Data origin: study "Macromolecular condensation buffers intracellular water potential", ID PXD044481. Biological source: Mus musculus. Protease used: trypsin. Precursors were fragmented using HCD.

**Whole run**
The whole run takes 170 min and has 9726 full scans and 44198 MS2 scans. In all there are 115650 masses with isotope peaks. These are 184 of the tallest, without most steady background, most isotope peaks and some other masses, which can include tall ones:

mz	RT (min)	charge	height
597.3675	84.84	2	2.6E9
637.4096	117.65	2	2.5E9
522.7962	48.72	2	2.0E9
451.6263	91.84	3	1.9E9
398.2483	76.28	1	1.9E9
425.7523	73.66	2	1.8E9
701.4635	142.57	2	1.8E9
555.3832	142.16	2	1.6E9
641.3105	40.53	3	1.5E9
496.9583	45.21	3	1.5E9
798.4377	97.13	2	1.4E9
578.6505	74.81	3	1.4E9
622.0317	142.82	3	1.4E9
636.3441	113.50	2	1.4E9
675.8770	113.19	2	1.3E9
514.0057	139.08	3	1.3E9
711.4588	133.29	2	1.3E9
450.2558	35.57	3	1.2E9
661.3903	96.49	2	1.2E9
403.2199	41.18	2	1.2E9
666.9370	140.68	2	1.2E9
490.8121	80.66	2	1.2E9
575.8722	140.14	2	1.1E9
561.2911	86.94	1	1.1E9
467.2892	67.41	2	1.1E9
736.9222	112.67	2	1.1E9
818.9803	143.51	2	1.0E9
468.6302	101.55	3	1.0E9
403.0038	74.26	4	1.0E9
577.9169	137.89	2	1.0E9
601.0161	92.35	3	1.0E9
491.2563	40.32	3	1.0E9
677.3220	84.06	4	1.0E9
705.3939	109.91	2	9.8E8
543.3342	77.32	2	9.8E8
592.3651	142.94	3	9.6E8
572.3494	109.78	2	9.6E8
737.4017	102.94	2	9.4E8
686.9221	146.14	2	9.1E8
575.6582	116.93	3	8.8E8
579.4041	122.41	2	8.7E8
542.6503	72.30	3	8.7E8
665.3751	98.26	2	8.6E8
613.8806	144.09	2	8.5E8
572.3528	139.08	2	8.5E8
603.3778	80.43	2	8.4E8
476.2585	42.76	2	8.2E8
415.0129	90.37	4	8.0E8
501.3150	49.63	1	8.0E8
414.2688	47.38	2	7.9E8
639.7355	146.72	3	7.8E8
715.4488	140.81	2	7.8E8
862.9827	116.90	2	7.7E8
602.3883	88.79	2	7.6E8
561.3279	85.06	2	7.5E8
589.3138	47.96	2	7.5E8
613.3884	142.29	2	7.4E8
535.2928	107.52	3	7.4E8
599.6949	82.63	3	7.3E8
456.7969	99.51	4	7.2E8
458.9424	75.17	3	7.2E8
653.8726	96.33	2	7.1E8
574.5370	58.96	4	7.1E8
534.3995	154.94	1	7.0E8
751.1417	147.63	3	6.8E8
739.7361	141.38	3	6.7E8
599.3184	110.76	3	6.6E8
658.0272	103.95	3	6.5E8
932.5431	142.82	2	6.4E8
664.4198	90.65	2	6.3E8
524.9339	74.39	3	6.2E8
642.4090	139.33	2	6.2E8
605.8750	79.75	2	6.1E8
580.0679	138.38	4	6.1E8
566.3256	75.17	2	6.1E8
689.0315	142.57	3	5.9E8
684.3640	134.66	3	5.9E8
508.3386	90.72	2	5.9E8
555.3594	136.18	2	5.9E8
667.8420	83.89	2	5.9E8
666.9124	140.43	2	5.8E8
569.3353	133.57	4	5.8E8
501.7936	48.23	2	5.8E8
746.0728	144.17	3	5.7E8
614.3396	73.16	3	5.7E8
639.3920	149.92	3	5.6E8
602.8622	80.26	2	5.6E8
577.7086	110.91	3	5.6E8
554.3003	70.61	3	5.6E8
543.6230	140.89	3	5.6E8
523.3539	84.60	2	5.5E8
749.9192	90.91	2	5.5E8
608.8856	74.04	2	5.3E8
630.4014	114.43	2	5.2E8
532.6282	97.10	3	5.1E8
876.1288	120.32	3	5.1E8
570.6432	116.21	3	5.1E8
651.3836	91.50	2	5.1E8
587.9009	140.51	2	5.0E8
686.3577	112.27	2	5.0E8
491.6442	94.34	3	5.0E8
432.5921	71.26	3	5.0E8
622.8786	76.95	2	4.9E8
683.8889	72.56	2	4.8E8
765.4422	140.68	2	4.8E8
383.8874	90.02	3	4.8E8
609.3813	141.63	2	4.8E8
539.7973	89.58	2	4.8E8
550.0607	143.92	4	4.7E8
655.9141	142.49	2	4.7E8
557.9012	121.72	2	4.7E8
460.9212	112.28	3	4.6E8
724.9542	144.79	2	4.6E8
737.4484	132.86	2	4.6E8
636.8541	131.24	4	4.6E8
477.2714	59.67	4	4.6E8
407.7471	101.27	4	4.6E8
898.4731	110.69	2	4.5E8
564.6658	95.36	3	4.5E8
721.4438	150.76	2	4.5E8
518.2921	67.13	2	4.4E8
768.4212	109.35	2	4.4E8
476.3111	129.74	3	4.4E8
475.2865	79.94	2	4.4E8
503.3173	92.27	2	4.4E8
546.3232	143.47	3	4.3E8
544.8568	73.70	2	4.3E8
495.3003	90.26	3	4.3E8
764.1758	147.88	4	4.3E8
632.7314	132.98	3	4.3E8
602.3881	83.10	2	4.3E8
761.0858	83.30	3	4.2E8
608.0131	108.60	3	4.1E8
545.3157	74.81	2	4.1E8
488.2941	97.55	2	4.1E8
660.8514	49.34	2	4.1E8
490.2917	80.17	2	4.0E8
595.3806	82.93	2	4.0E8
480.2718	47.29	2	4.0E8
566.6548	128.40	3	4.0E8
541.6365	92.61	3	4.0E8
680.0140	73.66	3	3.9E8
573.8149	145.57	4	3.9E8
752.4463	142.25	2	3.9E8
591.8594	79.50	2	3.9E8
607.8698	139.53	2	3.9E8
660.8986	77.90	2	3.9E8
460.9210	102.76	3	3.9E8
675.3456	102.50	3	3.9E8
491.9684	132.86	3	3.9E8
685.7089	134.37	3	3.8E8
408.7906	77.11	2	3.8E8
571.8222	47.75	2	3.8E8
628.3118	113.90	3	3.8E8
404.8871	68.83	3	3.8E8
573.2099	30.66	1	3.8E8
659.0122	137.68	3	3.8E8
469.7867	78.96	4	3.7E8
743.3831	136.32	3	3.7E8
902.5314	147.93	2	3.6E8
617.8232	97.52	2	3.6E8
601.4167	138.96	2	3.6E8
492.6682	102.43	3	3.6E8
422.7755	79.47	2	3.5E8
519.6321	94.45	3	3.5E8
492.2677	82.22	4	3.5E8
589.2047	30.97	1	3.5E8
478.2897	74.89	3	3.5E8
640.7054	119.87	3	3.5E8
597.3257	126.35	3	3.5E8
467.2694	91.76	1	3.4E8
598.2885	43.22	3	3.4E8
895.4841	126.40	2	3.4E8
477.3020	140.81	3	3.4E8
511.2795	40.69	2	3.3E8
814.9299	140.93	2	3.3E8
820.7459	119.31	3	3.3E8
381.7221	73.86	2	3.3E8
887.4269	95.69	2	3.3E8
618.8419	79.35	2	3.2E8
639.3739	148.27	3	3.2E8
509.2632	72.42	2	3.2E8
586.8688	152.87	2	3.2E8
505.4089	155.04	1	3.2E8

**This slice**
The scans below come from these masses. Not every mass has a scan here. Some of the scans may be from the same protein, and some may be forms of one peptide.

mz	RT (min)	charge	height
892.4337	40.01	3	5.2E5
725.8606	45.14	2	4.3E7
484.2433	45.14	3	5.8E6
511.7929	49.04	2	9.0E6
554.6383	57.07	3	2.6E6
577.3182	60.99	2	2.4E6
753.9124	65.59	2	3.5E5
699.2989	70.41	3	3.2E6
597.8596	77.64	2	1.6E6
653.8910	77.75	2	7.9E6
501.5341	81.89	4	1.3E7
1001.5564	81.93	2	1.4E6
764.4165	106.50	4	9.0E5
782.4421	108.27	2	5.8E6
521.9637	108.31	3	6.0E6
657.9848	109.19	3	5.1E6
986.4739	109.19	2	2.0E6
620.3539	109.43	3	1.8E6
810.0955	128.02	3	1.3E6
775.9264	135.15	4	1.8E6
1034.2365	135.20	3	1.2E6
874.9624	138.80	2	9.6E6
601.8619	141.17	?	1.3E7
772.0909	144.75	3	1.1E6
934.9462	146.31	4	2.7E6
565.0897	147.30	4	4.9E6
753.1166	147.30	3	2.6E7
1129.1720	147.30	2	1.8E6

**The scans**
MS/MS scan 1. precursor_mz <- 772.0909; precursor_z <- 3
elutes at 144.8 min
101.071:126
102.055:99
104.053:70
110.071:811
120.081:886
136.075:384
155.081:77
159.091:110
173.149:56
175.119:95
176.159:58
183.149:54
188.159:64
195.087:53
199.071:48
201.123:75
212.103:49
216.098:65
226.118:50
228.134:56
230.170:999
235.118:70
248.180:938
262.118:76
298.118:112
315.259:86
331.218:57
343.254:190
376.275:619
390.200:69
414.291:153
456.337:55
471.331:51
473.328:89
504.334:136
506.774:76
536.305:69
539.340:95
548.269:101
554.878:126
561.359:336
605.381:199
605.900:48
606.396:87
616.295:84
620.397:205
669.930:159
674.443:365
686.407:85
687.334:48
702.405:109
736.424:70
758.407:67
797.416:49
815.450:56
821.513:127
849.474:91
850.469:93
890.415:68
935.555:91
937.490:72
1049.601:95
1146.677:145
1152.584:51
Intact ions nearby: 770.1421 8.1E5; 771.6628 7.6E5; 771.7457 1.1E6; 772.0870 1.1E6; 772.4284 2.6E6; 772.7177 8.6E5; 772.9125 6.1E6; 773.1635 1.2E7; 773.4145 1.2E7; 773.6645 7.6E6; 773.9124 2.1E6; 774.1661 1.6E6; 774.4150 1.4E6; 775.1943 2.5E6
Proposed peptide: (tmt)-IAFIFNNLSQSNMTQK(tmt)
Confidence in the match: 99%
Source protein: CCR4-NOT transcription complex subunit 1 (Cnot1, Q6ZQ08)
Labelled peaks: 376.275 = y1; 504.334 = y2; 605.381 = y3; 736.424 = y4; 850.469 = y5; 937.490 = y6; 1152.584 = y8; 343.254 = b1; 414.291 = b2; 561.359 = b3; 674.443 = b4; 821.513 = b5; 935.555 = b6; 1049.601 = b7; 315.259 = a1; 101.071 = imm Q; 104.053 = imm M; 120.081 = imm F; 230.170 = tag ion

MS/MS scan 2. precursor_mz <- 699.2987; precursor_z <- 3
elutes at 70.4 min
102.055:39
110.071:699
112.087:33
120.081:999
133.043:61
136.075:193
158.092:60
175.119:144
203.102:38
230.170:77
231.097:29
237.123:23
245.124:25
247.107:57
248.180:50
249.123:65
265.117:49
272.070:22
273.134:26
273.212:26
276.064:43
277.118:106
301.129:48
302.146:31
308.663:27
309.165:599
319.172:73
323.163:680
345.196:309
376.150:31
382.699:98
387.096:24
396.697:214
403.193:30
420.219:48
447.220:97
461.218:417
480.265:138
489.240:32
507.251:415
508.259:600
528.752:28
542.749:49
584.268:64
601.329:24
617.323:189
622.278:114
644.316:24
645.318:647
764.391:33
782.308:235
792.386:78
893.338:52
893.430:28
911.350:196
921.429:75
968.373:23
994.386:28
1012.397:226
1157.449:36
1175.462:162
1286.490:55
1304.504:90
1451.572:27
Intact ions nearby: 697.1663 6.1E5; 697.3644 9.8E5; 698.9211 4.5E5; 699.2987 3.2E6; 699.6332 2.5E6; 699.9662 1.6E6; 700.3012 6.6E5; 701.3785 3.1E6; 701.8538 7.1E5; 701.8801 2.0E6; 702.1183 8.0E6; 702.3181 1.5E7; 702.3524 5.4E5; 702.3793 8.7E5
Proposed peptide: (tmt)-DYHFEYTEC(cam)DSTGSR
Confidence in the match: 99%
Source protein: Endosome/lysosome-associated apoptosis and autophagy regulator family member 2 (Elapor2, Q3UZV7)
Labelled peaks: 175.119 = y1; 319.172 = y3; 420.219 = y4; 507.251 = y5; 622.278 = y6; 782.308 = y7; 911.350 = y8; 1012.397 = y9; 1175.462 = y10; 1304.504 = y11; 1451.572 = y12; 345.196 = b1; 508.259 = b2; 645.318 = b3; 323.163 = b3++; 792.386 = b4; 396.697 = b4++; 921.429 = b5; 461.218 = b5++; 542.749 = b6++; 158.092 = y1-NH3; 245.124 = y2-NH3; 302.146 = y3-NH3; 403.193 = y4-NH3; 489.240 = y5-H2O; 893.338 = y8-H2O; 994.386 = y9-H2O; 1157.449 = y10-H2O; 1286.490 = y11-H2O; 584.268 = b7-H2O++; 480.265 = a2; 617.323 = a3; 764.391 = a4; 893.430 = a5; 203.102 = internal TE-CO; 231.097 = internal TE; 237.123 = internal YT-CO; 247.107 = internal YT-H2O; 249.123 = internal FE-CO; 265.117 = internal YT; 273.134 = internal YH-CO; 276.064 = internal C(cam)D; 277.118 = internal FE; 301.129 = internal YH; 102.055 = imm E; 110.071 = imm H; 112.087 = imm R-NH3; 120.081 = imm F; 133.043 = imm C(cam); 136.075 = imm Y; 230.170 = tag ion

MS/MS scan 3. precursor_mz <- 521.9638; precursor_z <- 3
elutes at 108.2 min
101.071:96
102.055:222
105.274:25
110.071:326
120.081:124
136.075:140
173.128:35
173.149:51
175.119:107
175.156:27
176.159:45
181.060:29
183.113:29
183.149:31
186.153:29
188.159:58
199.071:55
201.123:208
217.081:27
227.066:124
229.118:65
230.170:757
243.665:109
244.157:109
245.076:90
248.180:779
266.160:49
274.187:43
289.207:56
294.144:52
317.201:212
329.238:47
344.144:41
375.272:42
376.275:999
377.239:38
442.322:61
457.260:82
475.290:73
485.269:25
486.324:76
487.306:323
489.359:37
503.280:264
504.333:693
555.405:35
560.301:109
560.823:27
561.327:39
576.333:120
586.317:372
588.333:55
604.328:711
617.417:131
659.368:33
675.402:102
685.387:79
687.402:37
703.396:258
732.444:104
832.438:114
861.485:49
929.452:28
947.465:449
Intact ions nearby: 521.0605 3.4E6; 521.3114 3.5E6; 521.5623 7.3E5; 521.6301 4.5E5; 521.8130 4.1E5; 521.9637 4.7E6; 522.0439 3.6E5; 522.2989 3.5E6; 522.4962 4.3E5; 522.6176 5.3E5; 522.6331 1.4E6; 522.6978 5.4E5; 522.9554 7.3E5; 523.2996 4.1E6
Proposed peptide: (tmt)-SWTVEDLQK(tmt)
Confidence in the match: 99%
Source protein: Serine/threonine-protein kinase 4 (Stk4, Q9JI11)
Labelled peaks: 376.275 = y1; 504.333 = y2; 617.417 = y3; 732.444 = y4; 861.485 = y5; 317.201 = b1; 503.280 = b2; 604.328 = b3; 703.396 = b4; 832.438 = b5; 947.465 = b6; 486.324 = y2-H2O; 487.306 = y2-NH3; 244.157 = y2-NH3++; 485.269 = b2-H2O; 586.317 = b3-H2O; 685.387 = b4-H2O; 929.452 = b6-H2O; 289.207 = a1; 475.290 = a2; 576.333 = a3; 675.402 = a4; 173.128 = internal TV-CO; 183.113 = internal TV-H2O; 201.123 = internal TV; 217.081 = internal ED-CO; 227.066 = internal ED-H2O; 229.118 = internal VE; 245.076 = internal ED; 344.144 = internal VED; 101.071 = imm Q; 102.055 = imm E; 230.170 = tag ion

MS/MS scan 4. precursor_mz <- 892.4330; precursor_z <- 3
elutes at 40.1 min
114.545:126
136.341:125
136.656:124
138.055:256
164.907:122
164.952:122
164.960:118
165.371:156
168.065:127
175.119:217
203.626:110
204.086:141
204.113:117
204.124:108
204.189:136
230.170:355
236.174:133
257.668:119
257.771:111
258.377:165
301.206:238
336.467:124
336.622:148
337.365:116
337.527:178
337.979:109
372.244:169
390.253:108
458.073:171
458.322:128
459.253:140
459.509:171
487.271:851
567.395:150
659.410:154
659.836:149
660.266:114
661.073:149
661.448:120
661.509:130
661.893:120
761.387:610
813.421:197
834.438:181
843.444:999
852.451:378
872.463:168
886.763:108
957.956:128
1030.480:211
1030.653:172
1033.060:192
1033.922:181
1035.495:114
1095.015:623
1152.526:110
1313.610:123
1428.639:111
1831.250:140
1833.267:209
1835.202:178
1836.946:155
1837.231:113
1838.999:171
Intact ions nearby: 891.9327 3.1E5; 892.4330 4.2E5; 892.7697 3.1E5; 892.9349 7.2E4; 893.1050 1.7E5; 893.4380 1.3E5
Proposed peptide: (tmt)-AAN(deam)AASGAGGSSAAAGSRPGDGGSLGSGAR
Confidence in the match: 60%
Runners-up: something else (40%)
Source protein: Protein CDV3 (Cdv3, Q4VAA2), if the peptide is right
Labelled peaks: 175.119 = y1; 761.387 = y9; 1030.480 = y12; 1095.015 = y27++; 1152.526 = y28++; 301.206 = b1; 372.244 = b2; 487.271 = b3; 957.956 = b21++; 1313.610 = y15-NH3; 886.763 = prec-NH3+++; 230.170 = tag ion

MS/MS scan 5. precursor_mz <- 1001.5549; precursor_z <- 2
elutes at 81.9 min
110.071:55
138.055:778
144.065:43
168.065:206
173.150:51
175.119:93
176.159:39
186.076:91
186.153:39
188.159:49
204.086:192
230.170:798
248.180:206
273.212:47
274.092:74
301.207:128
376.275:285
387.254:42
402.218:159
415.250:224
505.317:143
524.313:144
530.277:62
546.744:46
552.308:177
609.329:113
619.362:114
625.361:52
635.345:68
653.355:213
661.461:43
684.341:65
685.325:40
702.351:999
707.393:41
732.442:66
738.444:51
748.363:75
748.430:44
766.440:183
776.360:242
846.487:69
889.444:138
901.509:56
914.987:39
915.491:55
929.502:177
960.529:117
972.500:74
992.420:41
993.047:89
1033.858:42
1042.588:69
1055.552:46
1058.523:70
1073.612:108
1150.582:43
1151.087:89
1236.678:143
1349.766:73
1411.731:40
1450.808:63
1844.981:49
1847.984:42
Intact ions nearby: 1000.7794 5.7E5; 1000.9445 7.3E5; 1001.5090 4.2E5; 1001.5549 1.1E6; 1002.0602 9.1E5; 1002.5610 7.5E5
Proposed peptide: (tmt)-ANHTIYINNLNEK(tmt)
Confidence in the match: 99%
Source protein: U1 small nuclear ribonucleoprotein A (Snrpa, Q62189)
Labelled peaks: 376.275 = y1; 505.317 = y2; 619.362 = y3; 732.442 = y4; 846.487 = y5; 960.529 = y6; 1073.612 = y7; 1236.678 = y8; 1349.766 = y9; 1450.808 = y10; 301.207 = b1; 415.250 = b2; 552.308 = b3; 653.355 = b4; 766.440 = b5; 929.502 = b6; 1042.588 = b7; 635.345 = b4-H2O; 748.430 = b5-H2O; 273.212 = a1; 387.254 = a2; 524.313 = a3; 625.361 = a4; 738.444 = a5; 901.509 = a6; 993.047 = prec-NH3++; 110.071 = imm H; 230.170 = tag ion

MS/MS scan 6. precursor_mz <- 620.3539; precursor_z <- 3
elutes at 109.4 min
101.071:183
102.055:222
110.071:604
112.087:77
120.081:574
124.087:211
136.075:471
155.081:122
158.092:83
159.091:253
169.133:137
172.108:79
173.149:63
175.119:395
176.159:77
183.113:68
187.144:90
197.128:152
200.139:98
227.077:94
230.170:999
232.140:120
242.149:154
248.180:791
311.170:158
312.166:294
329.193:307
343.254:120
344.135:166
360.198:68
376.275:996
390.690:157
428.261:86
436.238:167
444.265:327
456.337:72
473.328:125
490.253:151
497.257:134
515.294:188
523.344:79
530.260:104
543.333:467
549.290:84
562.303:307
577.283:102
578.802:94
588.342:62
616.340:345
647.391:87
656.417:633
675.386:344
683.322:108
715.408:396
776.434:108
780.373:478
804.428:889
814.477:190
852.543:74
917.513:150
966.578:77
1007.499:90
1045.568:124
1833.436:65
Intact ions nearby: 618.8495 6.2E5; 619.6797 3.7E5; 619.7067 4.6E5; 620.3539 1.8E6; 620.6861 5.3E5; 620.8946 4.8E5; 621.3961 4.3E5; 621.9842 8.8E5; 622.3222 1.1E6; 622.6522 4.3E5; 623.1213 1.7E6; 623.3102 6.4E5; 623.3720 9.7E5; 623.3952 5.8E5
Proposed peptide: (tmt)-TSSGLELQVVTSVPGR
Confidence in the match: 99%
Source protein: Glutathione reductase, mitochondrial (Gsr, P47791)
Labelled peaks: 175.119 = y1; 232.140 = y2; 329.193 = y3; 428.261 = y4; 515.294 = y5; 616.340 = y6; 715.408 = y7; 814.477 = y8; 562.303 = b4; 675.386 = b5; 804.428 = b6; 917.513 = b7; 1045.568 = b8; 158.092 = y1-NH3; 312.166 = y3-NH3; 647.391 = a5; 776.434 = a6; 101.071 = imm Q; 102.055 = imm E; 112.087 = imm R-NH3; 230.170 = tag ion

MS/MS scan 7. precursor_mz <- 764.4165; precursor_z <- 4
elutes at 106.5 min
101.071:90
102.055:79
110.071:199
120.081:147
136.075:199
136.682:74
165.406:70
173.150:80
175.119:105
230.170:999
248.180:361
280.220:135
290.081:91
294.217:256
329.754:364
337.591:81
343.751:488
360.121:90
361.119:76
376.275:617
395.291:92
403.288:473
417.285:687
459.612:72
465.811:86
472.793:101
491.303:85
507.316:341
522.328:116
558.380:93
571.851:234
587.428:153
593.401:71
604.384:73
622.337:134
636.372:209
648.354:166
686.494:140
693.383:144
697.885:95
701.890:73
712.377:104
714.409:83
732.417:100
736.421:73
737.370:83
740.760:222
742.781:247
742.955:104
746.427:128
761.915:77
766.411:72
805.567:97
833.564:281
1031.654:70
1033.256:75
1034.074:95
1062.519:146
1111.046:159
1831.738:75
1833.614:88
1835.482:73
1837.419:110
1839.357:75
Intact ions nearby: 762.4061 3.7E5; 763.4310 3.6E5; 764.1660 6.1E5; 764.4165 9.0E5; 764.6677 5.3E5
Proposed peptide: (tmt)-K(tmt)VFPPDEMEQVSNK(tmt)DDMK(tmt) as its M+1 isotope
Confidence in the match: 99%
Source protein: Mitochondrial carrier homolog 1 (Mtch1, Q791T5)
Labelled peaks: 376.275 = y1; 507.316 = y2; 622.337 = y3; 737.370 = y4; 648.354 = y7++; 697.885 = y8++; 761.915 = y9++; 1062.519 = y14++; 1111.046 = y15++; 587.428 = b1; 294.217 = b1++; 686.494 = b2; 343.751 = b2++; 833.564 = b3; 417.285 = b3++; 465.811 = b4++; 571.851 = b6++; 636.372 = b7++; 701.890 = b8++; 766.411 = b9++; 693.383 = b8-NH3++; 805.567 = a3; 101.071 = imm Q; 102.055 = imm E; 120.081 = imm F; 230.170 = tag ion

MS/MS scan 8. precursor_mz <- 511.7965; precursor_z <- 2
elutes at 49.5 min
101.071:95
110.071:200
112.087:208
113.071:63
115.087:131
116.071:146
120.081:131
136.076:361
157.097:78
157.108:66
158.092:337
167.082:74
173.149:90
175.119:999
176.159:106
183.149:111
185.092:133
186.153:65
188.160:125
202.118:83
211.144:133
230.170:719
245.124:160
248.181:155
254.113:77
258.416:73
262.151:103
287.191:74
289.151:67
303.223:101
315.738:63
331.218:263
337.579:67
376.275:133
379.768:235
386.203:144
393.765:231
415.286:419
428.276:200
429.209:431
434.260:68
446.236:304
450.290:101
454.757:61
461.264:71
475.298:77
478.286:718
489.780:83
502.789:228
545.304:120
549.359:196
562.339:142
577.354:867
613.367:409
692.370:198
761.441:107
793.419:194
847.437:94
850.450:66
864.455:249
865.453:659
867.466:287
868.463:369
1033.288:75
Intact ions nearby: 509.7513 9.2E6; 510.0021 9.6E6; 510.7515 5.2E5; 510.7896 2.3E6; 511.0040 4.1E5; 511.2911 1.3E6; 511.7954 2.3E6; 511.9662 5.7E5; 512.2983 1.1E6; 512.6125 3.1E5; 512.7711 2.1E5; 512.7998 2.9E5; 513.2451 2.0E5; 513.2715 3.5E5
Proposed peptide: (tmt)-TFVPSSR
Confidence in the match: 95%
Source protein: Neutrophil gelatinase-associated lipocalin (Lcn2, P11672)
Labelled peaks: 175.119 = y1; 262.151 = y2; 446.236 = y4; 545.304 = y5; 692.370 = y6; 331.218 = b1; 478.286 = b2; 577.354 = b3; 761.441 = b5; 157.108 = y1-H2O; 158.092 = y1-NH3; 245.124 = y2-NH3; 429.209 = y4-NH3; 303.223 = a1; 450.290 = a2; 549.359 = a3; 502.789 = prec-H2O++; 157.097 = internal PS-CO; 167.082 = internal PS-H2O; 185.092 = internal PS; 112.087 = imm R-NH3; 120.081 = imm F; 230.170 = tag ion

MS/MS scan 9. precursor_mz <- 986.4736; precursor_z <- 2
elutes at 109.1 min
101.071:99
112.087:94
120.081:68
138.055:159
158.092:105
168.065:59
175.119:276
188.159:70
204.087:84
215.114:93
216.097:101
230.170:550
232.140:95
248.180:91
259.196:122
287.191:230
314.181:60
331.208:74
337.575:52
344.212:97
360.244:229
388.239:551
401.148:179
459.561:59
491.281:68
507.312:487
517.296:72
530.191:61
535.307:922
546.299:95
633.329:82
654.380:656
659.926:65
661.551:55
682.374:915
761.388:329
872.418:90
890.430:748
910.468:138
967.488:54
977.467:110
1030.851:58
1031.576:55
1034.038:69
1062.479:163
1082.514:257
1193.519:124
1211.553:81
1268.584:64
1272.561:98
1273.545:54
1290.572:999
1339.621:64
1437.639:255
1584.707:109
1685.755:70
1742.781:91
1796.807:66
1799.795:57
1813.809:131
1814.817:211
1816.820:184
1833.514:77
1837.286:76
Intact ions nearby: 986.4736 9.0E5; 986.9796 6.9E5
Proposed peptide: (tmt)-GTFFPMGDEGASSQVGR
Confidence in the match: 99%
Source protein: Protein deacetylase HDAC6 (Hdac6, Q9Z2V5)
Labelled peaks: 175.119 = y1; 232.140 = y2; 331.208 = y3; 546.299 = y5; 633.329 = y6; 761.388 = y8; 890.430 = y9; 1062.479 = y11; 1193.519 = y12; 1290.572 = y13; 1437.639 = y14; 1584.707 = y15; 1685.755 = y16; 287.191 = b1; 388.239 = b2; 535.307 = b3; 682.374 = b4; 910.468 = b6; 967.488 = b7; 1082.514 = b8; 1211.553 = b9; 1268.584 = b10; 1339.621 = b11; 158.092 = y1-NH3; 215.114 = y2-NH3; 314.181 = y3-NH3; 872.418 = y9-H2O; 1272.561 = y13-H2O; 1273.545 = y13-NH3; 517.296 = b3-H2O; 259.196 = a1; 360.244 = a2; 507.312 = a3; 654.380 = a4; 977.467 = prec-H2O++; 216.097 = internal SQ; 401.148 = internal PMGD; 530.191 = internal PMGDE; 101.071 = imm Q; 112.087 = imm R-NH3; 120.081 = imm F; 230.170 = tag ion

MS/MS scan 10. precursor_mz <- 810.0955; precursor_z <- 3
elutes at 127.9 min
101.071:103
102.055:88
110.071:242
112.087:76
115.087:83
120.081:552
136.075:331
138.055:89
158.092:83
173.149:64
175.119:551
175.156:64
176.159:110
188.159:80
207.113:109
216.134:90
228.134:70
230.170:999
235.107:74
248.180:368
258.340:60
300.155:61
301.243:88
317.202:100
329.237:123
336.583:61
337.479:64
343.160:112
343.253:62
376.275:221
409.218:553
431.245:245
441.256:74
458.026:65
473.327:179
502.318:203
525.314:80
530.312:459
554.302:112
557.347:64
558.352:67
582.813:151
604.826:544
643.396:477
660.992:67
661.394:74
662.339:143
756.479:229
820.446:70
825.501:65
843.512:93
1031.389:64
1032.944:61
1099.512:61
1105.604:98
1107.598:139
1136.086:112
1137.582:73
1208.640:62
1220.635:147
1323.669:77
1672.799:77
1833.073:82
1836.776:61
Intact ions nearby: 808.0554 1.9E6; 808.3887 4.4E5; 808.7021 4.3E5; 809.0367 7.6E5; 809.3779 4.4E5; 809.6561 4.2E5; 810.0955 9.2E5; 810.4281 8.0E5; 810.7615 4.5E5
Proposed peptide: (tmt)-SNVLLSFDDTPEK(tmt)DSFR
Confidence in the match: 99%
Source protein: Tuberin (Tsc2, Q61037)
Labelled peaks: 175.119 = y1; 409.218 = y3; 441.256 = y5++; 1107.598 = y7; 554.302 = y7++; 1208.640 = y8; 604.826 = y8++; 1323.669 = y9; 662.339 = y9++; 1672.799 = y12; 317.202 = b1; 431.245 = b2; 530.312 = b3; 643.396 = b4; 756.479 = b5; 843.512 = b6; 1105.604 = b8; 1220.635 = b9; 158.092 = y1-NH3; 825.501 = b6-H2O; 502.318 = a3; 207.113 = internal SF-CO; 235.107 = internal SF; 102.055 = imm E; 112.087 = imm R-NH3; 120.081 = imm F; 230.170 = tag ion

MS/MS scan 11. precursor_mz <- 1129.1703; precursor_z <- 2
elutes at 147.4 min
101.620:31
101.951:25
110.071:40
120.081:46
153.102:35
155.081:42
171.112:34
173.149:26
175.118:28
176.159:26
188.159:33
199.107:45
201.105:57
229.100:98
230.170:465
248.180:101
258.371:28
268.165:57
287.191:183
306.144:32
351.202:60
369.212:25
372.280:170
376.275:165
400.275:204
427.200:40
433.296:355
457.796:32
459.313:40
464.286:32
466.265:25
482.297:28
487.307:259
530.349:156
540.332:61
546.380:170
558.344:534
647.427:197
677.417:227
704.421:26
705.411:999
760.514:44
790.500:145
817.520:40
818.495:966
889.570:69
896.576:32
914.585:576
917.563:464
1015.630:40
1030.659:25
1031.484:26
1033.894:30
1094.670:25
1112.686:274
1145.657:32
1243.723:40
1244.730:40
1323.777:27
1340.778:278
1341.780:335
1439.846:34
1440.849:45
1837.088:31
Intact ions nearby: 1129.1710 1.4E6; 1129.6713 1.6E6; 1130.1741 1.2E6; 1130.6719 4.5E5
Proposed peptide: (tmt)-GISAFLVPMPTPGLTLGK(tmt)
Confidence in the match: 99%
Source protein: Short-chain specific acyl-CoA dehydrogenase, mitochondrial (Acads, Q07417)
Labelled peaks: 376.275 = y1; 433.296 = y2; 546.380 = y3; 647.427 = y4; 760.514 = y5; 914.585 = y7; 1015.630 = y8; 1112.686 = y9; 1243.723 = y10; 1340.778 = y11; 1439.846 = y12; 287.191 = b1; 400.275 = b2; 487.307 = b3; 558.344 = b4; 705.411 = b5; 818.495 = b6; 917.563 = b7; 1145.657 = b9; 896.576 = y7-H2O; 1094.670 = y9-H2O; 540.332 = b4-H2O; 372.280 = a2; 459.313 = a3; 530.349 = a4; 677.417 = a5; 790.500 = a6; 889.570 = a7; 155.081 = internal PG; 171.112 = internal GL; 199.107 = internal PT; 201.105 = internal PM-CO; 229.100 = internal PM; 268.165 = internal PGL; 306.144 = internal SAF; 369.212 = internal TPGL; 427.200 = internal PMPT; 466.265 = internal PTPGL; 482.297 = internal PGLTL; 120.081 = imm F; 230.170 = tag ion; 1244.730 = y10 isotope; 1341.780 = y11 isotope; 1440.849 = y12 isotope

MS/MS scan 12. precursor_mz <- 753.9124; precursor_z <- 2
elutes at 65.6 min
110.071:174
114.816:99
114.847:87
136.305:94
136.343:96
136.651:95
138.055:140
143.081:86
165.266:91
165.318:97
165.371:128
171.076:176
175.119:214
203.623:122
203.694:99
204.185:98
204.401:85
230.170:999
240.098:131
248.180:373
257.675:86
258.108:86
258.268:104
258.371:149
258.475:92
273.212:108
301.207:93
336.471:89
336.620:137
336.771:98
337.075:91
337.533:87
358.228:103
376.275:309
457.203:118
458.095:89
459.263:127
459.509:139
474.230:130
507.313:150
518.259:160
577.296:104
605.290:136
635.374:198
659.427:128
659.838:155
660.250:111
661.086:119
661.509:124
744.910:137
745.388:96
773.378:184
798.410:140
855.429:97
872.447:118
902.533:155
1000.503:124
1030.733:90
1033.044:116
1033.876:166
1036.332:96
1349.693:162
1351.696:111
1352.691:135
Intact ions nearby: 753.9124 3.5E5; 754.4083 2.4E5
Proposed peptide: (tmt)-AGC(cam)SPAVQMK(tmt)
Confidence in the match: 99%
Source protein: E3 SUMO-protein ligase PIAS1 (Pias1, O88907)
Labelled peaks: 376.275 = y1; 507.313 = y2; 635.374 = y3; 902.533 = y6; 301.207 = b1; 358.228 = b2; 518.259 = b3; 605.290 = b4; 773.378 = b6; 872.447 = b7; 1000.503 = b8; 273.212 = a1; 577.296 = a4; 745.388 = a6; 744.910 = prec-H2O++; 230.170 = tag ion

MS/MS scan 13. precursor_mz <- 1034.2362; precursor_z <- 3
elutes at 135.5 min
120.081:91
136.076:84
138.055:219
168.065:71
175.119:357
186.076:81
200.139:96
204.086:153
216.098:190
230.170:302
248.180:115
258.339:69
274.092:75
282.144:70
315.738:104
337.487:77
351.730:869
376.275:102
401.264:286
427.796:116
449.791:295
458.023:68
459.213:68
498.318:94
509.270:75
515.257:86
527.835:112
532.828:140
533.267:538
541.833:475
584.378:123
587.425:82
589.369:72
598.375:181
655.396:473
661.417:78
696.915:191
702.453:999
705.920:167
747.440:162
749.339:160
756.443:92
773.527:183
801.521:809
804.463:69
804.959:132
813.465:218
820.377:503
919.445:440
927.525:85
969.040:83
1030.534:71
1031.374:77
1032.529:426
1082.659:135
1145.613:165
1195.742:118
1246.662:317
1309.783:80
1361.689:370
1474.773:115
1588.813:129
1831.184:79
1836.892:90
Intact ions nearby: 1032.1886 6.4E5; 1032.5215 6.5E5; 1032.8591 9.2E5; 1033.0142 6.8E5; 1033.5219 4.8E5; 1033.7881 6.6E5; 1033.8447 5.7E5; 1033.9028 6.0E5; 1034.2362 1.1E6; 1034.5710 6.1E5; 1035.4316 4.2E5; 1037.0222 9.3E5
Proposed peptide: (tmt)-K(tmt)DVPPSINTTNIDTLLVATDQTER as its M+1 isotope
Confidence in the match: 99%
Source protein: CCR4-NOT transcription complex subunit 1 (Cnot1, Q6ZQ08)
Labelled peaks: 175.119 = y1; 533.267 = y4; 749.339 = y6; 820.377 = y7; 919.445 = y8; 1032.529 = y9; 1145.613 = y10; 1246.662 = y11; 1361.689 = y12; 1474.773 = y13; 1588.813 = y14; 587.425 = b1; 702.453 = b2; 351.730 = b2++; 801.521 = b3; 401.264 = b3++; 449.791 = b4++; 498.318 = b5++; 1082.659 = b6; 541.833 = b6++; 1195.742 = b7; 598.375 = b7++; 1309.783 = b8; 655.396 = b8++; 705.920 = b9++; 756.443 = b10++; 813.465 = b11++; 927.525 = b13++; 515.257 = y4-H2O; 532.828 = b6-H2O++; 589.369 = b7-H2O++; 696.915 = b9-H2O++; 747.440 = b10-H2O++; 804.463 = b11-H2O++; 804.959 = b11-NH3++; 969.040 = b14-H2O++; 773.527 = a3; 216.098 = internal NT; 282.144 = internal PPS; 509.270 = internal PPSIN; 230.170 = tag ion

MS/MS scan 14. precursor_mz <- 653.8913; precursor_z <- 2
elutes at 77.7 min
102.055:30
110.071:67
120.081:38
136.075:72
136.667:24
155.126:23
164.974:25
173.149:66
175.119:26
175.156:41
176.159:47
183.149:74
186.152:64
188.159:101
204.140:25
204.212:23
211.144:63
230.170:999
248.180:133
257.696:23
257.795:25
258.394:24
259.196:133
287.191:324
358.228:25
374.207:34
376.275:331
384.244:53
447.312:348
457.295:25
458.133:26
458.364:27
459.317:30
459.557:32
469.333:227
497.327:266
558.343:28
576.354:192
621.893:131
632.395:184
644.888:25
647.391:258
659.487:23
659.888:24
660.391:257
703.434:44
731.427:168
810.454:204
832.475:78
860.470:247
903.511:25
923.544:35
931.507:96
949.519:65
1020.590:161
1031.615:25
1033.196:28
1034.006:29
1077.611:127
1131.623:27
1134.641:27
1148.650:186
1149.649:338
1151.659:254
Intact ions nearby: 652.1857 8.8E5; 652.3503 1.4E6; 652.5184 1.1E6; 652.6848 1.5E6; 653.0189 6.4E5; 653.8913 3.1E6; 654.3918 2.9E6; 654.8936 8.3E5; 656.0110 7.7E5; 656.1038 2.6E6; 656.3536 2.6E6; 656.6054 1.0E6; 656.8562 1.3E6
Proposed peptide: (tmt)-GPLYAEAK(tmt)
Confidence in the match: 99%
Source protein: Tudor domain-containing protein 3 (Tdrd3, Q91W18)
Labelled peaks: 376.275 = y1; 447.312 = y2; 576.354 = y3; 647.391 = y4; 810.454 = y5; 923.544 = y6; 1020.590 = y7; 287.191 = b1; 384.244 = b2; 497.327 = b3; 660.391 = b4; 731.427 = b5; 860.470 = b6; 931.507 = b7; 558.343 = y3-H2O; 259.196 = a1; 469.333 = a3; 632.395 = a4; 703.434 = a5; 832.475 = a6; 903.511 = a7; 644.888 = prec-H2O++; 183.149 = internal PL-CO; 211.144 = internal PL; 374.207 = internal PLY; 102.055 = imm E; 136.075 = imm Y; 230.170 = tag ion

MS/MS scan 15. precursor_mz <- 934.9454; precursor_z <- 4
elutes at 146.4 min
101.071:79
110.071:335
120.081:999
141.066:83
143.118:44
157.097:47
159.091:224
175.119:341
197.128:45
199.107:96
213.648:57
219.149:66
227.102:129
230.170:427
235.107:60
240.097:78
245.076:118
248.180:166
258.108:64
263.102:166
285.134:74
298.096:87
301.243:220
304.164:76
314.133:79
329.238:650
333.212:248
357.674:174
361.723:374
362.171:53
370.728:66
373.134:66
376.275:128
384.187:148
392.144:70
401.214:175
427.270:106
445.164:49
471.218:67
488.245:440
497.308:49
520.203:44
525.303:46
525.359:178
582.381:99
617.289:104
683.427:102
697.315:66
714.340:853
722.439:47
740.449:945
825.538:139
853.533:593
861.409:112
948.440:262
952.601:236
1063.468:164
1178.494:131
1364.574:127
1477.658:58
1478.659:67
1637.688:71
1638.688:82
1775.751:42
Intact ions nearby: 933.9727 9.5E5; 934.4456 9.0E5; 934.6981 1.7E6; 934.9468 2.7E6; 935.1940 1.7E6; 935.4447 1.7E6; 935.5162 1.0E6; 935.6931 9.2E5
Proposed peptide: (tmt)-VPVGTGLVFDEQLNDFHC(cam)LWDDSFPESPER as its M+2 isotope
Confidence in the match: 90%
Runners-up: (tmt)-VPVGTGLVFDEQLN(deam)DFHC(cam)LWDDSFPESPER as its M+1 isotope (5%)
Source protein: Protein deacetylase HDAC6 (Hdac6, Q9Z2V5)
Labelled peaks, assuming the first: 175.119 = y1; 304.164 = y2; 401.214 = y3; 488.245 = y4; 617.289 = y5; 714.340 = y6; 357.674 = y6++; 861.409 = y7; 948.440 = y8; 1063.468 = y9; 1178.494 = y10; 1364.574 = y11; 1477.658 = y12; 1637.688 = y13; 329.238 = b1; 525.359 = b3; 582.381 = b4; 683.427 = b5; 740.449 = b6; 853.533 = b7; 952.601 = b8; 384.187 = y3-NH3; 471.218 = y4-NH3; 697.315 = y6-NH3; 722.439 = b6-H2O; 301.243 = a1; 825.538 = a7; 157.097 = internal VG; 197.128 = internal PV; 199.107 = internal PE-CO; 227.102 = internal PE; 235.107 = internal SF; 240.097 = internal EQ-H2O; 245.076 = internal DE; 258.108 = internal EQ; 263.102 = internal FD; 285.134 = internal FH; 298.096 = internal HC(cam); 314.133 = internal PES; 362.171 = internal VFD; 373.134 = internal DEQ; 392.144 = internal FDE; 445.164 = internal FHC(cam); 520.203 = internal FDEQ; 525.303 = internal PVGTGL; 101.071 = imm Q; 110.071 = imm H; 120.081 = imm F; 159.091 = imm W; 230.170 = tag ion; 1478.659 = y12 isotope; 1638.688 = y13 isotope

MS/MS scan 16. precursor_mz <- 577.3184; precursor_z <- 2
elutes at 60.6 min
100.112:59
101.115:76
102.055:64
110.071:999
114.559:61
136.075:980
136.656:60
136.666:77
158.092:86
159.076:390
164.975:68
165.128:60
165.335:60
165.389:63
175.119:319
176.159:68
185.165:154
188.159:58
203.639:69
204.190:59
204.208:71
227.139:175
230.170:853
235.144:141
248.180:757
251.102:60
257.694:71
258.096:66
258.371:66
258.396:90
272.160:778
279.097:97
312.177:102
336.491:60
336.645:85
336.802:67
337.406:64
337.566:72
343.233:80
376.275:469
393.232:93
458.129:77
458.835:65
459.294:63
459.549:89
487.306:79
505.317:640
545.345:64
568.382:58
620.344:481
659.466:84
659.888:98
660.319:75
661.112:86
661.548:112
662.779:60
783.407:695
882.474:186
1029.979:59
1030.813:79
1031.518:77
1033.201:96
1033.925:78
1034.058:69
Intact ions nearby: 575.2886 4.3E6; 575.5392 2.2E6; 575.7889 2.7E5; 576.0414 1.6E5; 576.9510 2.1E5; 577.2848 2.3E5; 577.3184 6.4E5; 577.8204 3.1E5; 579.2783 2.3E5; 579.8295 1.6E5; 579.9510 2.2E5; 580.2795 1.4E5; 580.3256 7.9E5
Proposed peptide: TGLVYDEK(tmt)
Confidence in the match: 99%
Source protein: Protein deacetylase HDAC6 (Hdac6, Q9Z2V5)
Labelled peaks: 376.275 = y1; 505.317 = y2; 620.344 = y3; 783.407 = y4; 882.474 = y5; 159.076 = b2; 272.160 = b3; 487.306 = y2-H2O; 251.102 = internal YD-CO; 279.097 = internal YD; 102.055 = imm E; 136.075 = imm Y; 230.170 = tag ion

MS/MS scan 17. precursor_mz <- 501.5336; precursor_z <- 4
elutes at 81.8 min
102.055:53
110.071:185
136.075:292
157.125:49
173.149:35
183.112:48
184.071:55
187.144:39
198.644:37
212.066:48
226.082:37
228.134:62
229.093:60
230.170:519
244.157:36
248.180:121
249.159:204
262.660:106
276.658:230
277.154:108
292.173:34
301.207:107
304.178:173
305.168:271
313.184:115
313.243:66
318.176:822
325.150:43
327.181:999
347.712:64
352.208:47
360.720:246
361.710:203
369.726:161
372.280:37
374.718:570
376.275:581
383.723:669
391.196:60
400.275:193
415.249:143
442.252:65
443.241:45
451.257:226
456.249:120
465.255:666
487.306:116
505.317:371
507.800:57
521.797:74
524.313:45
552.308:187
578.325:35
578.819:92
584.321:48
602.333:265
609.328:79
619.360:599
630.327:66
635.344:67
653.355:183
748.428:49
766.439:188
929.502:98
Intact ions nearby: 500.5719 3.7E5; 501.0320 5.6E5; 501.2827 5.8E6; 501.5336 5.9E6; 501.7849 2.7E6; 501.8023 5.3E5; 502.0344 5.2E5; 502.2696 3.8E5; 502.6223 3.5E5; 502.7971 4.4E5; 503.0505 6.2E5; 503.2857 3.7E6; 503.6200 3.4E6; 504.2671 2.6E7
Proposed peptide: (tmt)-ANHTIYINNLNEK(tmt) as its M+1 isotope
Confidence in the match: 99%
Source protein: U1 small nuclear ribonucleoprotein A (Snrpa, Q62189)
Labelled peaks: 376.275 = y1; 505.317 = y2; 619.360 = y3; 301.207 = b1; 415.249 = b2; 552.308 = b3; 276.658 = b3++; 653.355 = b4; 327.181 = b4++; 766.439 = b5; 383.723 = b5++; 929.502 = b6; 465.255 = b6++; 521.797 = b7++; 578.819 = b8++; 487.306 = y2-H2O; 244.157 = y2-H2O++; 602.333 = y3-NH3; 635.344 = b4-H2O; 318.176 = b4-H2O++; 748.428 = b5-H2O; 374.718 = b5-H2O++; 456.249 = b6-H2O++; 524.313 = a3; 228.134 = internal IN; 229.093 = internal NN; 249.159 = internal IY-CO; 277.154 = internal IY; 391.196 = internal YIN; 102.055 = imm E; 110.071 = imm H; 136.075 = imm Y; 230.170 = tag ion

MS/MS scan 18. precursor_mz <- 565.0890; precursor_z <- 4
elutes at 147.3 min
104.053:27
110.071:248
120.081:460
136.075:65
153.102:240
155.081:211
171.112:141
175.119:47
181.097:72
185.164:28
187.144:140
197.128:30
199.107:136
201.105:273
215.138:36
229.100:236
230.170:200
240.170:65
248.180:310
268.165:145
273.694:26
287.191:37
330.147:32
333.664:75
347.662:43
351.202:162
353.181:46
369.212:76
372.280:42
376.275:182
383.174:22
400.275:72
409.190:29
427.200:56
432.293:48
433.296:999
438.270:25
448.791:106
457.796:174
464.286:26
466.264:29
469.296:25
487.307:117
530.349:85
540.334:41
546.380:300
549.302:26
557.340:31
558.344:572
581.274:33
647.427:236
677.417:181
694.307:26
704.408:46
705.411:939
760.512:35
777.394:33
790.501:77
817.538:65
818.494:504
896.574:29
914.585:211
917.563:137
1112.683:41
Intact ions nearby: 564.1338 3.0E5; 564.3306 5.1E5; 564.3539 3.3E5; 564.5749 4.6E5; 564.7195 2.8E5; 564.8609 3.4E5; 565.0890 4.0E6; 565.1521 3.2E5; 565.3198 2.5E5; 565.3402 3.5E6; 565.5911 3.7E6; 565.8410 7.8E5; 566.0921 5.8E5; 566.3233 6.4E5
Same neutral mass as scan 11, at another charge and at about the same time. The peaks in common include that scan's b7, y1, y2, y3, y4, y5, y7 and y9.
Proposed peptide: (tmt)-GISAFLVPMPTPGLTLGK(tmt)
Confidence in the match: 99%
Source protein: Short-chain specific acyl-CoA dehydrogenase, mitochondrial (Acads, Q07417)
Labelled peaks: 376.275 = y1; 433.296 = y2; 546.380 = y3; 273.694 = y3++; 647.427 = y4; 760.512 = y5; 817.538 = y6; 914.585 = y7; 457.796 = y7++; 1112.683 = y9; 287.191 = b1; 400.275 = b2; 487.307 = b3; 558.344 = b4; 705.411 = b5; 818.494 = b6; 917.563 = b7; 896.574 = y7-H2O; 448.791 = y7-H2O++; 469.296 = b3-H2O; 540.334 = b4-H2O; 372.280 = a2; 530.349 = a4; 677.417 = a5; 790.501 = a6; 155.081 = internal PG; 171.112 = internal GL; 181.097 = internal PT-H2O; 187.144 = internal LT-CO; 197.128 = internal VP; 199.107 = internal PT; 201.105 = internal PM-CO; 215.138 = internal LT; 229.100 = internal PM; 268.165 = internal PGL; 330.147 = internal MPT; 353.181 = internal PTPG; 369.212 = internal TPGL; 427.200 = internal PMPT; 466.264 = internal PTPGL; 581.274 = internal PMPTPG; 104.053 = imm M; 120.081 = imm F; 230.170 = tag ion

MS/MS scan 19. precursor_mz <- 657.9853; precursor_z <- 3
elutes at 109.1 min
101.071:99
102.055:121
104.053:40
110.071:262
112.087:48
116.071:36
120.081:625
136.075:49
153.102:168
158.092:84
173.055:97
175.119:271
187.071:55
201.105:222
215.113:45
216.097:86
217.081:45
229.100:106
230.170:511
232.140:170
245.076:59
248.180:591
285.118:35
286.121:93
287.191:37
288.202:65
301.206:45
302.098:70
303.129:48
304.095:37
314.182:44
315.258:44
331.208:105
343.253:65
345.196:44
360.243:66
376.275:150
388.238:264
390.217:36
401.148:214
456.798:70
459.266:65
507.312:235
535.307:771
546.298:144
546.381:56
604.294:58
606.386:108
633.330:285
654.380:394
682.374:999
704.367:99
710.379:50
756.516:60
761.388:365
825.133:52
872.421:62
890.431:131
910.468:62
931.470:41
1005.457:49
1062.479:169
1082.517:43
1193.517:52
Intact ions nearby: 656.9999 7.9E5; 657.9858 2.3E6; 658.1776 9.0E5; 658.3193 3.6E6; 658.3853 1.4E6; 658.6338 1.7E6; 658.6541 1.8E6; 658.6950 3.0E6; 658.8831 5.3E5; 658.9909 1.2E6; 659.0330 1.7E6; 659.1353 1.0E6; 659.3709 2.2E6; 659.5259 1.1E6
Same neutral mass as scan 9, in a different charge state and at about the same time. Shared peaks include that scan's y2, y3, y5, y6, y8, y9, y11 and y12.
Proposed peptide: (tmt)-GTFFPMGDEGASSQVGR
Confidence in the match: 99%
Source protein: Protein deacetylase HDAC6 (Hdac6, Q9Z2V5)
Labelled peaks: 175.119 = y1; 232.140 = y2; 331.208 = y3; 459.266 = y4; 546.298 = y5; 633.330 = y6; 704.367 = y7; 761.388 = y8; 890.431 = y9; 1005.457 = y10; 1062.479 = y11; 1193.517 = y12; 287.191 = b1; 388.238 = b2; 535.307 = b3; 682.374 = b4; 910.468 = b6; 1082.517 = b8; 158.092 = y1-NH3; 215.113 = y2-NH3; 314.182 = y3-NH3; 872.421 = y9-H2O; 360.243 = a2; 507.312 = a3; 654.380 = a4; 173.055 = internal GD; 187.071 = internal EG; 201.105 = internal PM-CO; 216.097 = internal SQ; 217.081 = internal DE-CO; 229.100 = internal PM; 245.076 = internal DE; 285.118 = internal SSQ-H2O; 286.121 = internal PMG; 302.098 = internal GDE; 303.129 = internal SSQ; 304.095 = internal MGD; 401.148 = internal PMGD; 101.071 = imm Q; 102.055 = imm E; 104.053 = imm M; 112.087 = imm R-NH3; 120.081 = imm F; 230.170 = tag ion

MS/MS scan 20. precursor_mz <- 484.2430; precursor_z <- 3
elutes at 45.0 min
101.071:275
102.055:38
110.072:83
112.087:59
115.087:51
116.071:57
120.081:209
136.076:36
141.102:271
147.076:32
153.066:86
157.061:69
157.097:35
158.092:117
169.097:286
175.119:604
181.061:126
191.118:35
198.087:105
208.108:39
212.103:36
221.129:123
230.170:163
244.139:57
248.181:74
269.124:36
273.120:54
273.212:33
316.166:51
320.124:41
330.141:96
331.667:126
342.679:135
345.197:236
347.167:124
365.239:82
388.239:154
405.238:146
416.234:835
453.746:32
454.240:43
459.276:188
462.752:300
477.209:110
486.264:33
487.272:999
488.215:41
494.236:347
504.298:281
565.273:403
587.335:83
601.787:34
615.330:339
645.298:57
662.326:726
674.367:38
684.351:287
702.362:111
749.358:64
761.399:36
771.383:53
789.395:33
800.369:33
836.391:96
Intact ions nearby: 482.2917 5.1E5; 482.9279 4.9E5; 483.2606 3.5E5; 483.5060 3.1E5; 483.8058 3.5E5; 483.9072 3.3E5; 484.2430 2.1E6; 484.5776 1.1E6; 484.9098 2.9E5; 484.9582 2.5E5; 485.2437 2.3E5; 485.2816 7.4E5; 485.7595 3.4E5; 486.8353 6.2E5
Proposed peptide: (tmt)-DAAQSSPAFGDR
Confidence in the match: 99%
Source protein: Delta-aminolevulinic acid dehydratase (Alad, P10518)
Labelled peaks: 175.119 = y1; 347.167 = y3; 494.236 = y4; 565.273 = y5; 662.326 = y6; 331.667 = y6++; 749.358 = y7; 836.391 = y8; 345.197 = b1; 416.234 = b2; 487.272 = b3; 615.330 = b4; 702.362 = b5; 789.395 = b6; 158.092 = y1-NH3; 273.120 = y2-NH3; 330.141 = y3-NH3; 477.209 = y4-NH3; 645.298 = y6-NH3; 684.351 = b5-H2O; 771.383 = b6-H2O; 388.239 = a2; 459.276 = a3; 587.335 = a4; 674.367 = a5; 761.399 = a6; 141.102 = internal PA-CO; 169.097 = internal PA; 316.166 = internal PAF; 320.124 = internal FGD; 488.215 = internal PAFGD; 101.071 = imm Q; 112.087 = imm R-NH3; 120.081 = imm F; 230.170 = tag ion

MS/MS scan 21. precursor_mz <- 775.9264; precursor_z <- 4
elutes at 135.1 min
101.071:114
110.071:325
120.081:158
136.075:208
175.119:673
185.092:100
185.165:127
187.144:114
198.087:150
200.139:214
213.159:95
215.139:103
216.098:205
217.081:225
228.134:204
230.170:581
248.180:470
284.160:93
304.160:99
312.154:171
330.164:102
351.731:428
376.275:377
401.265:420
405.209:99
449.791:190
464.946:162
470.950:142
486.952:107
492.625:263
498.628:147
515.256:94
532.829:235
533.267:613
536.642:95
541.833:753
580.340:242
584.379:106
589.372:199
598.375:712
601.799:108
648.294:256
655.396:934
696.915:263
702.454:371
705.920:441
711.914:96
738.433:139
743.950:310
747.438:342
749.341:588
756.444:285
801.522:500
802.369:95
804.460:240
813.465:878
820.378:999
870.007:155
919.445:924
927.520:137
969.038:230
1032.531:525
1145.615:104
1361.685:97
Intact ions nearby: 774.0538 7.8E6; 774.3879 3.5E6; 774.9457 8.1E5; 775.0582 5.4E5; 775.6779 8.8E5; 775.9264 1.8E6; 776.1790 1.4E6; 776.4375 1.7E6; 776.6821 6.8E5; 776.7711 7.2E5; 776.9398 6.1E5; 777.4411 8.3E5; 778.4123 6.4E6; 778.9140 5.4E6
Proposed peptide: (tmt)-K(tmt)DVPPSINTTNIDTLLVATDQTER as its M+1 isotope
Confidence in the match: 99%
Source protein: CCR4-NOT transcription complex subunit 1 (Cnot1, Q6ZQ08)
Labelled peaks: 175.119 = y1; 304.160 = y2; 405.209 = y3; 533.267 = y4; 648.294 = y5; 749.341 = y6; 820.378 = y7; 919.445 = y8; 1032.531 = y9; 1145.615 = y10; 1361.685 = y12; 702.454 = b2; 351.731 = b2++; 801.522 = b3; 401.265 = b3++; 449.791 = b4++; 541.833 = b6++; 598.375 = b7++; 655.396 = b8++; 705.920 = b9++; 756.444 = b10++; 813.465 = b11++; 870.007 = b12++; 927.520 = b13++; 515.256 = y4-H2O; 802.369 = y7-H2O; 532.829 = b6-H2O++; 589.372 = b7-H2O++; 696.915 = b9-H2O++; 747.438 = b10-H2O++; 804.460 = b11-H2O++; 969.038 = b14-H2O++; 185.092 = internal PS; 185.165 = internal LV-CO; 187.144 = internal TL-CO; 198.087 = internal NT-H2O; 200.139 = internal IN-CO; 213.159 = internal LV; 215.139 = internal TL; 216.098 = internal NT; 217.081 = internal DT; 228.134 = internal IN; 312.154 = internal DVP; 330.164 = internal IDT; 101.071 = imm Q; 230.170 = tag ion

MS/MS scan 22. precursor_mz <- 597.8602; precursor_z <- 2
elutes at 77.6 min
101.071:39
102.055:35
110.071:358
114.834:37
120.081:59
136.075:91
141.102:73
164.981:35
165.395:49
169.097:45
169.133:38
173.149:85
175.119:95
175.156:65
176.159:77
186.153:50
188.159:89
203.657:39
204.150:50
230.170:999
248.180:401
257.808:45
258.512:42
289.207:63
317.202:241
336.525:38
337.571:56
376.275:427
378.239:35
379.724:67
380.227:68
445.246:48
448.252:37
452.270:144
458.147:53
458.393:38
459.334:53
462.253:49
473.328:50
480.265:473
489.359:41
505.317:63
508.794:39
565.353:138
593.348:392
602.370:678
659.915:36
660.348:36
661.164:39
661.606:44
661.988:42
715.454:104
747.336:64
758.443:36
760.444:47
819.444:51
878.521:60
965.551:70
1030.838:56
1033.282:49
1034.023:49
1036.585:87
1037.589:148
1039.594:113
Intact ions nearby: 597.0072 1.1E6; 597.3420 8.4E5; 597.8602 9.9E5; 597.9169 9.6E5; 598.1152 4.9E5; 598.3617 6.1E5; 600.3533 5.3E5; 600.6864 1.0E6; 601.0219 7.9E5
Proposed peptide: unidentified

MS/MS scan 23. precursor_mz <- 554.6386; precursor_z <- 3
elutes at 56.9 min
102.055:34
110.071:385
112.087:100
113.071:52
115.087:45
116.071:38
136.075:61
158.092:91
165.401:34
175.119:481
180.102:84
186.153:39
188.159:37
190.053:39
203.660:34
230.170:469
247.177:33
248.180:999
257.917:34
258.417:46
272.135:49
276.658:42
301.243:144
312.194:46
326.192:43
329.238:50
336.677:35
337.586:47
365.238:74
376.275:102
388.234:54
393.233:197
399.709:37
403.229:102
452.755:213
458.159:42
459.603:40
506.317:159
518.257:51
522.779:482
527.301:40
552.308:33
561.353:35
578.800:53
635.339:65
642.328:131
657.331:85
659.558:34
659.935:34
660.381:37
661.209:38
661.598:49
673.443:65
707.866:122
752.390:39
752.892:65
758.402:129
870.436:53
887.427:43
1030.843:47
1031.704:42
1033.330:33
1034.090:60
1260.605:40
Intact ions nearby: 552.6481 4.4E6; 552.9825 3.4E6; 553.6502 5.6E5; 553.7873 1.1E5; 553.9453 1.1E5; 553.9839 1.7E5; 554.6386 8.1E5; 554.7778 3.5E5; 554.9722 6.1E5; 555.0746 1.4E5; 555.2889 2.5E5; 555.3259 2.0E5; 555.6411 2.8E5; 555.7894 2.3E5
Proposed peptide: none found

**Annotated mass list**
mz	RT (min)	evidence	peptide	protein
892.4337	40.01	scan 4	(tmt)-AAN(deam)AASGAGGSSAAAGSRPGDGGSLGSGAR (uncertain)	Cdv3, if the peptide is right
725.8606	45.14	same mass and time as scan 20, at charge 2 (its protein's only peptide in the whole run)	(tmt)-DAAQSSPAFGDR	Alad (rests on one peptide)
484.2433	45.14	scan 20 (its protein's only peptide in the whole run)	(tmt)-DAAQSSPAFGDR	Alad (rests on one peptide)
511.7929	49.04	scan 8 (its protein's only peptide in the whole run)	(tmt)-TFVPSSR	Lcn2 (rests on one peptide)
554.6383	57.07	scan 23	unknown	-
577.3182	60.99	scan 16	TGLVYDEK(tmt)	Hdac6
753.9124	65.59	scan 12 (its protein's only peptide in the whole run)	(tmt)-AGC(cam)SPAVQMK(tmt)	Pias1 (rests on one peptide)
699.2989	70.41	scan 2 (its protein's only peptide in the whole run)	(tmt)-DYHFEYTEC(cam)DSTGSR	Elapor2 (rests on one peptide)
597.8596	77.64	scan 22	unknown	-
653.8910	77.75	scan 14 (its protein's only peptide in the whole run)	(tmt)-GPLYAEAK(tmt)	Tdrd3 (rests on one peptide)
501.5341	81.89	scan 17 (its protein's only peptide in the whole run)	(tmt)-ANHTIYINNLNEK(tmt) as its M+1 isotope	Snrpa (rests on one peptide)
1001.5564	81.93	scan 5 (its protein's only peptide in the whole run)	(tmt)-ANHTIYINNLNEK(tmt)	Snrpa (rests on one peptide)
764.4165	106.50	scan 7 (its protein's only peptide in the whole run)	(tmt)-K(tmt)VFPPDEMEQVSNK(tmt)DDMK(tmt) as its M+1 isotope	Mtch1 (rests on one peptide)
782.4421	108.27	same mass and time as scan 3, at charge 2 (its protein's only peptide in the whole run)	(tmt)-SWTVEDLQK(tmt)	Stk4 (rests on one peptide)
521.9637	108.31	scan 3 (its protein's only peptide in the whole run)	(tmt)-SWTVEDLQK(tmt)	Stk4 (rests on one peptide)
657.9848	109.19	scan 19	(tmt)-GTFFPMGDEGASSQVGR	Hdac6
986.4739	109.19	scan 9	(tmt)-GTFFPMGDEGASSQVGR	Hdac6
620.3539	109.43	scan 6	(tmt)-TSSGLELQVVTSVPGR	Gsr
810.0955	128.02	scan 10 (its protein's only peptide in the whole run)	(tmt)-SNVLLSFDDTPEK(tmt)DSFR	Tsc2 (rests on one peptide)
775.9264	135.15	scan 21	(tmt)-K(tmt)DVPPSINTTNIDTLLVATDQTER as its M+1 isotope	Cnot1
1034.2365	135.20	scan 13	(tmt)-K(tmt)DVPPSINTTNIDTLLVATDQTER as its M+1 isotope	Cnot1
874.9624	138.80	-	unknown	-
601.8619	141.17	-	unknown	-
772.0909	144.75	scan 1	(tmt)-IAFIFNNLSQSNMTQK(tmt)	Cnot1
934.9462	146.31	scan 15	(tmt)-VPVGTGLVFDEQLNDFHC(cam)LWDDSFPESPER as its M+2 isotope	Hdac6
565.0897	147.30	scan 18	(tmt)-GISAFLVPMPTPGLTLGK(tmt)	Acads
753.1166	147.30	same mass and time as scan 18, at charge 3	(tmt)-GISAFLVPMPTPGLTLGK(tmt)	Acads
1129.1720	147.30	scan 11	(tmt)-GISAFLVPMPTPGLTLGK(tmt)	Acads

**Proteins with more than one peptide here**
- Scans 1, 13 and 21: 2 peptides of CCR4-NOT transcription complex subunit 1 (Cnot1, Q6ZQ08). These scans cover residues 1063-1086 and 1098-1113 of its 2375 residues.
- Scans 9, 15, 16 and 19: 3 peptides of Protein deacetylase HDAC6 (Hdac6, Q9Z2V5). These scans cover residues 81-110, 480-487 and 676-692 of its 1149 residues.